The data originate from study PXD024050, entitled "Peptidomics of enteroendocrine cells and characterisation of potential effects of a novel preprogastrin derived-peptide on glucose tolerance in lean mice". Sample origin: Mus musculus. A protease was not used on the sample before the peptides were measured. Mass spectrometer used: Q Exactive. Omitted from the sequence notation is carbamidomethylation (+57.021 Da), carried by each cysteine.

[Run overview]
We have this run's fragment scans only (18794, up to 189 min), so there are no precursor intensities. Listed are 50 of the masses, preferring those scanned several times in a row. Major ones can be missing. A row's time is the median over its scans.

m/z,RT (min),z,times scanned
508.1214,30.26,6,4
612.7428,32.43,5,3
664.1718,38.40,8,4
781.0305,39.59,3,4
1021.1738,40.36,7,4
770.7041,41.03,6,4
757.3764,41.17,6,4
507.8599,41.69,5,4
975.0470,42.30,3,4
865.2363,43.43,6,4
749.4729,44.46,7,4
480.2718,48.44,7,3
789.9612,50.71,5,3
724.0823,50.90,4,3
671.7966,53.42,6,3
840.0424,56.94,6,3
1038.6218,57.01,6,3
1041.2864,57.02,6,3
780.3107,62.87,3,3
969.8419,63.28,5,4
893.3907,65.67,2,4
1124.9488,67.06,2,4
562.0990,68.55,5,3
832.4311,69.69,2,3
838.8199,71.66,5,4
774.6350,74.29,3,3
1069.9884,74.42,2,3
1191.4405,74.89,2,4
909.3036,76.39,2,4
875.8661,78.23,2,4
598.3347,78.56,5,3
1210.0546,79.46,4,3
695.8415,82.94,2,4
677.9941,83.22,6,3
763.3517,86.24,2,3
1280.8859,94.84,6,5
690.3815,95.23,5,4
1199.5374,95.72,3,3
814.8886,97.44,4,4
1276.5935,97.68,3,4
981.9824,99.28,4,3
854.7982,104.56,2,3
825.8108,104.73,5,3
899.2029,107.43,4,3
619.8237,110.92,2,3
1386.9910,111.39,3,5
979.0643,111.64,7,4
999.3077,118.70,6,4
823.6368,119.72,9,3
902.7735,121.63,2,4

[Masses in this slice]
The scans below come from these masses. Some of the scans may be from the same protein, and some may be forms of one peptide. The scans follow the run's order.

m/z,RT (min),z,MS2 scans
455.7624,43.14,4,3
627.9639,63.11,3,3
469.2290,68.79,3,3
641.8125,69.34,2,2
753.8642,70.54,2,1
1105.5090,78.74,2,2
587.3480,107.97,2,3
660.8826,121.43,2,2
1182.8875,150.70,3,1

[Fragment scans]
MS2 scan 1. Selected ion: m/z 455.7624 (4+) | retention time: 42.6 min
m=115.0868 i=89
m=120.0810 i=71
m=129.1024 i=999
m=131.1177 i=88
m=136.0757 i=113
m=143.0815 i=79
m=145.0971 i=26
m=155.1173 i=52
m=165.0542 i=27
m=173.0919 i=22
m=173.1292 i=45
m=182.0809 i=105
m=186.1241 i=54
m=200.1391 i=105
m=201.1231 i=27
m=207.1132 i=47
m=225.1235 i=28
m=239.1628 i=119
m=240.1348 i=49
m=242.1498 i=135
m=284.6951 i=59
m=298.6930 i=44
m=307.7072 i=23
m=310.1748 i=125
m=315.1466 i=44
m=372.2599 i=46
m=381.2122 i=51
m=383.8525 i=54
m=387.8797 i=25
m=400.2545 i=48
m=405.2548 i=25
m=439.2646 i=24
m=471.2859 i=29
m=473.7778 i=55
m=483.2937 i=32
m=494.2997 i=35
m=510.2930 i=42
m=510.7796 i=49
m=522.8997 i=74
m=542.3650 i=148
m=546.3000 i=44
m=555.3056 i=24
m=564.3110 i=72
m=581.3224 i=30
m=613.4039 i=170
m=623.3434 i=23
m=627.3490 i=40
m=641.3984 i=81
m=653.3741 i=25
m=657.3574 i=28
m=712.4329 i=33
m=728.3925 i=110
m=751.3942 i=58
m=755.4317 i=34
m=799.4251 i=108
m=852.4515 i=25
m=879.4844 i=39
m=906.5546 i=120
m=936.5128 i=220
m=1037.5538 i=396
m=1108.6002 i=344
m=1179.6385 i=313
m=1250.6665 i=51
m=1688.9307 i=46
Assigned peaks:
m/z 1037.55: y9
m/z 1108.60: y10
m/z 1179.64: y11
m/z 936.51: y8
m/z 613.40: a6
m/z 242.15: b2
m/z 310.17: y2
m/z 136.08: Y immonium
m/z 200.14: int. AK
m/z 182.08: y1
m/z 115.09: int. AA-CO
m/z 641.40: b6
m/z 143.08: int. AA
m/z 751.39: y6
m/z 186.12: int. GK
m/z 381.21: y3
m/z 1250.67: y12
m/z 510.78: y9-NH3²⁺
m/z 400.25: int. KSLA
m/z 1688.93: y16-H2O
m/z 173.13: int. SL-CO
m/z 879.48: y7
m/z 494.30: y4
m/z 712.43: b7
m/z 581.32: y11-H2O²⁺
m/z 225.12: b2-NH3
m/z 201.12: int. SL
m/z 145.10: int. AT-CO
m/z 439.26: b4-H2O
m/z 623.34: y5
m/z 173.09: int. AT
Peptide call: LQKSLAAATGKQELAKY
Certainty: very strong
Source protein: Somatostatin (Sst, P60041)

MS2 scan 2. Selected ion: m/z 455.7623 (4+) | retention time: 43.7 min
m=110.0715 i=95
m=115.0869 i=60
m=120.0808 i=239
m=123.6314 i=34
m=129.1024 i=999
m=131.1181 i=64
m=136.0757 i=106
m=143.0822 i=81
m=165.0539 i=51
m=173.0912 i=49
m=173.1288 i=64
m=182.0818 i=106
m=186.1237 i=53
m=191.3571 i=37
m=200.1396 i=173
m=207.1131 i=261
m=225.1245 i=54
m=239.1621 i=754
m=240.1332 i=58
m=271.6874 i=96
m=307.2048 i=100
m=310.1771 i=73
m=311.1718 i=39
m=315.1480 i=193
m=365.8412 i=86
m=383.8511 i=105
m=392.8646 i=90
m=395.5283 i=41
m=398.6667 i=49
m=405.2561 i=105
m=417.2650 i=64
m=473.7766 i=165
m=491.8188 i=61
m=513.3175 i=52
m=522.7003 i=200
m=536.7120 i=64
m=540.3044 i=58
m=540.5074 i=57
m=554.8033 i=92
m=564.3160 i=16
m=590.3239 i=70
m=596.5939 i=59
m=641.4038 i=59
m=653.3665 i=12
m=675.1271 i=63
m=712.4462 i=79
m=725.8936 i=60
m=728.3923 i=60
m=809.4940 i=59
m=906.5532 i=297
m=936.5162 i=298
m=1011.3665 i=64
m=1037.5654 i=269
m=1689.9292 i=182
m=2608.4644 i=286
Same precursor as scan 1. The peaks in common include scan 1's b6, y1, y2, y8 and y9.
Assigned peaks:
m/z 936.52: y8
m/z 1037.57: y9
m/z 1689.93: y16-NH3
m/z 136.08: Y immonium
m/z 182.08: y1
m/z 554.80: y10²⁺
m/z 310.18: y2
m/z 590.32: y11²⁺
m/z 725.89: y14²⁺
m/z 641.40: b6
m/z 225.12: b2-NH3
Peptide call: LQKSLAAATGKQELAKY
Certainty: strong
Source protein: Somatostatin (Sst, P60041)

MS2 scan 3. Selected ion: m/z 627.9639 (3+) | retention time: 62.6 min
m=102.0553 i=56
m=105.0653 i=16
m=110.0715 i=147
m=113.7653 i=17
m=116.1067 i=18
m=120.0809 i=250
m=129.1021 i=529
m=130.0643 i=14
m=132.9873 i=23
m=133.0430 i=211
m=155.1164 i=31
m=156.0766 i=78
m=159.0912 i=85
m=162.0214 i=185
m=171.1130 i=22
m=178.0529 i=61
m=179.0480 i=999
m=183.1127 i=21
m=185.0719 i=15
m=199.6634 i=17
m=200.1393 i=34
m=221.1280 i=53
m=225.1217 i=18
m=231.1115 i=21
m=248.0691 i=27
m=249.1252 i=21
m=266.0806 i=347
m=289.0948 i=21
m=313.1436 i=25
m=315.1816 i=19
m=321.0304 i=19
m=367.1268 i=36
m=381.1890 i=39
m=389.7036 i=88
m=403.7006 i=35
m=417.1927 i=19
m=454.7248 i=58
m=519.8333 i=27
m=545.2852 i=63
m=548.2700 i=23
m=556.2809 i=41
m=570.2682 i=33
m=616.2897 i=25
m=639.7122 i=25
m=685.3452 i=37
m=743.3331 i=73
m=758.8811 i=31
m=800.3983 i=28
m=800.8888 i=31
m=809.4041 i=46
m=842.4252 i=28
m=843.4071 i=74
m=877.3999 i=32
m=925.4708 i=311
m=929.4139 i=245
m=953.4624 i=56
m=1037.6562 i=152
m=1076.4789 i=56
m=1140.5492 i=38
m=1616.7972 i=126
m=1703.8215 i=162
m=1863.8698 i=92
Assigned peaks:
m/z 179.05: y1
m/z 266.08: y2
m/z 925.47: a8
m/z 120.08: b3-H2O²⁺
m/z 929.41: y7
m/z 133.04: C(cam) immonium
m/z 1703.82: b14
m/z 1616.80: b13
m/z 159.09: W immonium
m/z 843.41: b14-H2O²⁺
m/z 743.33: y6
m/z 545.29: b5
m/z 953.46: b8
m/z 1076.48: y8
m/z 367.13: y3
m/z 403.70: b7²⁺
m/z 200.14: b2
m/z 570.27: b9²⁺
m/z 877.40: y14²⁺
m/z 800.40: b13-NH3²⁺
m/z 248.07: y2-H2O
m/z 289.09: int. AGC
m/z 183.11: b2-NH3
m/z 315.18: int. WK
m/z 417.19: b4
Peptide call: KAGCKNFFWKTFTSC
Certainty: very strong
Source protein: Somatostatin (Sst, P60041)

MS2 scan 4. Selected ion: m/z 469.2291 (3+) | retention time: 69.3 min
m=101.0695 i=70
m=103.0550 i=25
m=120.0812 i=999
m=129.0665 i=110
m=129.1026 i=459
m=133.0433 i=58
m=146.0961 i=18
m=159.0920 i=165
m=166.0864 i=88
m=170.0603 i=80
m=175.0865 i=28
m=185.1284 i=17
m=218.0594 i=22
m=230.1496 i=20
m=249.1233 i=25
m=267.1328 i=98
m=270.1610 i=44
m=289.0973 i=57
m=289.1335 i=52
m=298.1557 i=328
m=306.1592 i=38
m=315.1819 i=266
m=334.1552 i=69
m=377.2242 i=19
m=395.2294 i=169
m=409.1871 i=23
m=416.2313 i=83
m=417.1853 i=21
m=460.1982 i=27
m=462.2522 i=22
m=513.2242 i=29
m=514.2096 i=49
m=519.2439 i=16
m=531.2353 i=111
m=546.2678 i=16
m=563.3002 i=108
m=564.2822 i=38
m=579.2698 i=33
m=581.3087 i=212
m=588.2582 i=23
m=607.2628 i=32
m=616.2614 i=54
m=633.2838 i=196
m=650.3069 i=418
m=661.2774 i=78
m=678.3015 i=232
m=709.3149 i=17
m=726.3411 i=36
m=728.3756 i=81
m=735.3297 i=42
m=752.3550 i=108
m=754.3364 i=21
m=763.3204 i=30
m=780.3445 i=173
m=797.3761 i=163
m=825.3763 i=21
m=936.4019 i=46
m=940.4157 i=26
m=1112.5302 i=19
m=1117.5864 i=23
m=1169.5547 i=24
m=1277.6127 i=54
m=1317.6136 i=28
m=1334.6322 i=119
Assigned peaks:
m/z 120.08: F immonium
m/z 650.31: a6
m/z 315.18: int. WK
m/z 678.30: b6
m/z 581.31: y4
m/z 395.23: y3
m/z 159.09: W immonium
m/z 797.38: a7
m/z 1334.63: y10
m/z 531.24: b5
m/z 129.07: b2
m/z 563.30: y4-H2O
m/z 267.13: y2
m/z 166.09: y1
m/z 416.23: int. WKT
m/z 728.38: y5
m/z 661.28: b6-NH3
m/z 101.07: a2
m/z 334.16: int. FW
m/z 133.04: C(cam) immonium
m/z 289.10: b3
m/z 1277.61: y9
m/z 289.13: int. CK
m/z 514.21: b5-NH3
m/z 306.16: int. FW-CO
m/z 564.28: y4-NH3
m/z 513.22: b5-H2O
m/z 1317.61: y10-NH3
m/z 460.20: int. GCKN
m/z 249.12: y2-H2O
m/z 1117.59: y8
m/z 409.19: int. NFF
m/z 462.25: int. FWK
m/z 218.06: int. GC
m/z 417.19: b4
m/z 825.38: b7
m/z 230.15: int. KT
m/z 377.22: y3-H2O
Peptide call: AGCKNFFWKTF
Certainty: very strong
Source protein: Somatostatin (Sst, P60041)

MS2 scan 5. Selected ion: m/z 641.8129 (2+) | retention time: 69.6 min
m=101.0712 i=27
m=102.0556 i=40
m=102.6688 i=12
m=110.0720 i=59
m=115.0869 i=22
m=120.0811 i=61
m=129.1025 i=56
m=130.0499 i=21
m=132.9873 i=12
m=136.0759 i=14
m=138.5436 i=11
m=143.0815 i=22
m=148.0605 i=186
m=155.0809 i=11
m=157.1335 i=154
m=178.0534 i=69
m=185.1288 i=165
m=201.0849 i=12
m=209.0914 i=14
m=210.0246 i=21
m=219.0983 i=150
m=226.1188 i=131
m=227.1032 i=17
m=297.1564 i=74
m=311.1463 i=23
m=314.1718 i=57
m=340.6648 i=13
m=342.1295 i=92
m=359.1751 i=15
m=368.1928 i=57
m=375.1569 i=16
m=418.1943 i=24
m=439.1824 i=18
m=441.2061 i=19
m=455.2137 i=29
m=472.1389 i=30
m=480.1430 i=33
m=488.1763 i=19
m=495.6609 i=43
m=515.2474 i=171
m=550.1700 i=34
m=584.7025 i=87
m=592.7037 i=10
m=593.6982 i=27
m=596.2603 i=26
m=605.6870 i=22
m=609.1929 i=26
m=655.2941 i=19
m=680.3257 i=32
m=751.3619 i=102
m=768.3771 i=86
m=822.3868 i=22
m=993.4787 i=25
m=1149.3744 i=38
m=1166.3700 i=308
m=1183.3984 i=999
Assigned peaks:
m/z 148.06: y1
m/z 515.25: y5
m/z 185.13: b2
m/z 157.13: a2
m/z 219.10: y2
m/z 342.13: int. PED
m/z 768.38: b7
m/z 297.16: int. PQA
m/z 368.19: int. PQAA
m/z 314.17: b3
m/z 102.06: E immonium
m/z 680.33: int. PEDLPQ
m/z 455.21: int. PEDL
m/z 101.07: Q immonium
m/z 418.19: y4
m/z 130.05: y1-H2O
m/z 655.29: b6
m/z 201.08: y2-H2O
Peptide call: ALEPEDLPQAAE
Certainty: very strong
Source protein: Somatostatin (Sst, P60041)

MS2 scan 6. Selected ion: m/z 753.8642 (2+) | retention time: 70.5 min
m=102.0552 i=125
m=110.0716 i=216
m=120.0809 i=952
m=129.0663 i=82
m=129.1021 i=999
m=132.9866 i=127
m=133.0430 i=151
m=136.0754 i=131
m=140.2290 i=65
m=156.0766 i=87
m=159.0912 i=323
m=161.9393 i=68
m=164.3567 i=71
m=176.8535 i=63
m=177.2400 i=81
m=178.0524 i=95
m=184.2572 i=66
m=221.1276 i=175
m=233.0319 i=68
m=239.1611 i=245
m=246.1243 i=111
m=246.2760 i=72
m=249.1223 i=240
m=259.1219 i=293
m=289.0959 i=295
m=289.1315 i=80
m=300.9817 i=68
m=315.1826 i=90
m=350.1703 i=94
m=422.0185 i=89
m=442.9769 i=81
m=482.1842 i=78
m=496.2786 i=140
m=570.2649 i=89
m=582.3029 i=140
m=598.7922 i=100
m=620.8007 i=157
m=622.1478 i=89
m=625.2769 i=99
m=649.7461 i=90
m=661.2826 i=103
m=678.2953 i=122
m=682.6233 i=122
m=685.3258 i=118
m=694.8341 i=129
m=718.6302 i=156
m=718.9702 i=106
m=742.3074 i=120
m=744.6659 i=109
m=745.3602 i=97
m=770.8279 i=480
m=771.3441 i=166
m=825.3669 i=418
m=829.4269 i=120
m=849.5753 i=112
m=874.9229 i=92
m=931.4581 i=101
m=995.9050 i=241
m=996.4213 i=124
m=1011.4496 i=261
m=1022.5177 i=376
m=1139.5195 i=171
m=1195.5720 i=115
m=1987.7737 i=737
Relative to scan 4, the neutral mass is about 101.05 Da heavier. The peaks in common include scan 4's b2, b3, b6 and b7. Shifted by that mass: scan 4's y3 to 496.28 (y4 here), y5 to 829.43 (y6 here).
Assigned peaks:
m/z 120.08: F immonium
m/z 825.37: b7
m/z 159.09: W immonium
m/z 289.10: b3
m/z 1011.45: b8
m/z 249.12: y2-H2O
m/z 620.80: b10²⁺
m/z 133.04: C(cam) immonium
m/z 496.28: y4
m/z 102.06: y1-H2O
m/z 678.30: b6
m/z 829.43: y6
m/z 685.33: b11-H2O²⁺
m/z 661.28: b6-NH3
m/z 745.36: precursor-NH3²⁺
m/z 350.17: y3-H2O
m/z 129.07: b2
Peptide call: AGCKNFFWKTFT
Certainty: very strong
Source protein: Somatostatin (Sst, P60041)

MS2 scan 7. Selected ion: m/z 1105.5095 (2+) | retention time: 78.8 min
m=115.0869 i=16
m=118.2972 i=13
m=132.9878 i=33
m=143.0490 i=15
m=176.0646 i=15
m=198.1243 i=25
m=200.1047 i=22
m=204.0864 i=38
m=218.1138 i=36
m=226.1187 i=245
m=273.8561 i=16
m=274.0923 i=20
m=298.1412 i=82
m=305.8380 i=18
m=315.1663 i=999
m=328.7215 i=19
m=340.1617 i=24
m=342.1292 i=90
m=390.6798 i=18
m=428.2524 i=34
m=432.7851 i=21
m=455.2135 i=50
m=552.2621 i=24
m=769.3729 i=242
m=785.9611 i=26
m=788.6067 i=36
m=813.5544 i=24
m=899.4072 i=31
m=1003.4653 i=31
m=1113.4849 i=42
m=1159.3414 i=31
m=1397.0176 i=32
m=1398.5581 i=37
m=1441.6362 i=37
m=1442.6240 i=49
Assigned peaks:
m/z 315.17: y3
m/z 226.12: int. PQ
m/z 769.37: y7
m/z 342.13: int. PED
m/z 298.14: y3-NH3
m/z 455.21: int. PEDL
m/z 1441.64: b13
m/z 218.11: y2
m/z 428.25: y4
m/z 899.41: b8
m/z 198.12: int. PQ-CO
m/z 340.16: int. PNQ
m/z 200.10: y2-H2O
Peptide call: LSEPNQTENDALEPEDLPQA
Certainty: strong
Source protein: Somatostatin (Sst, P60041)

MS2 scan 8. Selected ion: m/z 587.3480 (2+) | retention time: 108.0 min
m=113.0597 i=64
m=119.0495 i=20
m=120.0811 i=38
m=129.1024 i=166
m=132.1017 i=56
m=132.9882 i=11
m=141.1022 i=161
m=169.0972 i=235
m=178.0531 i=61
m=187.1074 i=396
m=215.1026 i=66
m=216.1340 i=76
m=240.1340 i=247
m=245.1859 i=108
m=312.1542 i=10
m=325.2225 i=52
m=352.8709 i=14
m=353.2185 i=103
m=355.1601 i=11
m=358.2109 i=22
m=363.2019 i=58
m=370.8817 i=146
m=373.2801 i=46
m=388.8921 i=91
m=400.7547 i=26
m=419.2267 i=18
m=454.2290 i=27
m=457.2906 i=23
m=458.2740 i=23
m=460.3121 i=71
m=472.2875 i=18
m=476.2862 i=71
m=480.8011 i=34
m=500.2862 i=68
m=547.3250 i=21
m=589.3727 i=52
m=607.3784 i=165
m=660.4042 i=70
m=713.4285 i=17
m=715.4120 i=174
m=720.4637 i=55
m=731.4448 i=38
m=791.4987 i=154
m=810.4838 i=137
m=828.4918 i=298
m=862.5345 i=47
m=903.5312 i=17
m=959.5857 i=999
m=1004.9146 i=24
Assigned peaks:
m/z 959.59: y9
m/z 187.11: a2
m/z 240.13: int. PAA
m/z 169.10: int. PA
m/z 607.38: y5
m/z 141.10: int. PA-CO
m/z 791.50: y7
m/z 245.19: y2
m/z 353.22: int. PAAL
m/z 216.13: int. SK
m/z 460.31: y4
m/z 476.29: int. LFSK
m/z 500.29: int. PAALF
m/z 215.10: b2
m/z 363.20: int. FSK
m/z 132.10: y1
m/z 720.46: y6
m/z 589.37: y5-H2O
m/z 862.53: y8
m/z 373.28: y3
m/z 120.08: F immonium
m/z 454.23: b5
m/z 419.23: int. ALFS
m/z 312.15: b3
Peptide call: DVPAALFSKLL
Certainty: very strong
Source protein: Peptide YY (Pyy, Q9EPS2)

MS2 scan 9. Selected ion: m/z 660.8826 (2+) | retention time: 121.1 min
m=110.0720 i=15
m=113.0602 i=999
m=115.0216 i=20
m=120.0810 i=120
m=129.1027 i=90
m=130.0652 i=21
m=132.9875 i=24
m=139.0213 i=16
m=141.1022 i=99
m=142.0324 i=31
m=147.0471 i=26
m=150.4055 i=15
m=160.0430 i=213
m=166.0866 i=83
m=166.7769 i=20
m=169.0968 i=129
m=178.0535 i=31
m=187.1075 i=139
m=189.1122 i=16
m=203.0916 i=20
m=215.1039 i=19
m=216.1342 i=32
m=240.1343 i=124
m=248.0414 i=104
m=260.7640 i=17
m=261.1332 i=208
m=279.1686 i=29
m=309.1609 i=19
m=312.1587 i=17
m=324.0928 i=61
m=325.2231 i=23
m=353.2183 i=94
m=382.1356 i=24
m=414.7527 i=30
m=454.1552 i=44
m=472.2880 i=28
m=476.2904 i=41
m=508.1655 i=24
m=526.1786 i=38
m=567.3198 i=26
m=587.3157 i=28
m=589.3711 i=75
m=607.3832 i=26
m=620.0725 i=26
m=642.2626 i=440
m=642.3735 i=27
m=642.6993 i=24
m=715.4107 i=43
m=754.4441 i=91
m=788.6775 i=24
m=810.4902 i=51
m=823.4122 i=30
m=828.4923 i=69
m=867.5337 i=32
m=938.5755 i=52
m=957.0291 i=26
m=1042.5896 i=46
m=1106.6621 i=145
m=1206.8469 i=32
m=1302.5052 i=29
Against scan 8, this peptide measures about 147.07 Da heavier. The peaks in common include that scan's b2 and b3. Moved by the same mass: scan 8's y1 to 279.17 (y2 here), y4 to 607.38 (y5 here), y5 to 754.44 (y6 here), y6 to 867.53 (y7 here), y7 to 938.58 (y8 here).
Assigned peaks:
m/z 1106.66: y10
m/z 187.11: a2
m/z 240.13: int. PAA
m/z 120.08: F immonium
m/z 353.22: int. PAAL
m/z 754.44: y6
m/z 166.09: y1
m/z 589.37: y5-H2O
m/z 938.58: y8
m/z 1042.59: b10
m/z 476.29: int. LFSK
m/z 867.53: y7
m/z 279.17: y2
m/z 587.32: int. PAALFS
m/z 567.32: b6
m/z 607.38: y5
m/z 215.10: b2
m/z 312.16: b3
Peptide call: DVPAALFSKLLF
Certainty: very strong
Source protein: Peptide YY (Pyy, Q9EPS2)

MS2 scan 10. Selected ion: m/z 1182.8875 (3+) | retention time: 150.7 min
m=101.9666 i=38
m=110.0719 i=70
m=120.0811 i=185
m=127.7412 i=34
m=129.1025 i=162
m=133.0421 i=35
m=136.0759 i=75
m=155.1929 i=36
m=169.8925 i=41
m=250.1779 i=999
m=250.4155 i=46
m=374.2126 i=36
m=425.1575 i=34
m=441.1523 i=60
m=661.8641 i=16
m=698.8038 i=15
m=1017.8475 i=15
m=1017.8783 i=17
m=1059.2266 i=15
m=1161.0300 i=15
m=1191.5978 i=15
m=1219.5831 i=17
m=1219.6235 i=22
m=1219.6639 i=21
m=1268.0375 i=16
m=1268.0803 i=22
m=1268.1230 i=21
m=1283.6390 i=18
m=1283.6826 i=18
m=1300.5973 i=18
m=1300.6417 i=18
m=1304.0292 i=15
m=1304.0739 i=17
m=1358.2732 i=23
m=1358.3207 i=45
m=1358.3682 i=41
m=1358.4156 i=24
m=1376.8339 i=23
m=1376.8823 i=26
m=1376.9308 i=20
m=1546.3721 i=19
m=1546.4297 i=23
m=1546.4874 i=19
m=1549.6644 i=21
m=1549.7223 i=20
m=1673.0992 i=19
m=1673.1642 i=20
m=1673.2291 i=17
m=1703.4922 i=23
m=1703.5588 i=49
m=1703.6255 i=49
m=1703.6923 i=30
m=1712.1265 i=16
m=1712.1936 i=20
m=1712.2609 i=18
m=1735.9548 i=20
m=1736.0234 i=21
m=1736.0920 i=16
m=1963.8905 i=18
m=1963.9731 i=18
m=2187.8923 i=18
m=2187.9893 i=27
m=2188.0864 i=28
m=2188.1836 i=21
Assigned peaks: none made
Peptide call: unknown

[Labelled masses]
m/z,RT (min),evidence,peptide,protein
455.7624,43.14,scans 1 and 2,LQKSLAAATGKQELAKY,Sst
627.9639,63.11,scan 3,KAGCKNFFWKTFTSC,Sst
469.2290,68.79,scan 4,AGCKNFFWKTF,Sst
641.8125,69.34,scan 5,ALEPEDLPQAAE,Sst
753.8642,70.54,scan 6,AGCKNFFWKTFT,Sst
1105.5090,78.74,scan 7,LSEPNQTENDALEPEDLPQA,Sst
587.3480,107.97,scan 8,DVPAALFSKLL,Pyy
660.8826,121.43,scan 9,DVPAALFSKLLF,Pyy
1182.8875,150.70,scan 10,not assigned,-

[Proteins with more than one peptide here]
- Scans 1, 2, 3, 4, 5, 6 and 7: 6 peptides of Somatostatin (Sst, P60041). These scans cover residues 35-51, 57-78 and 102-116 of its 116 residues.
- Scans 8 and 9: 2 peptides of Peptide YY (Pyy, Q9EPS2). These scans cover residues 68-79 of its 98 residues.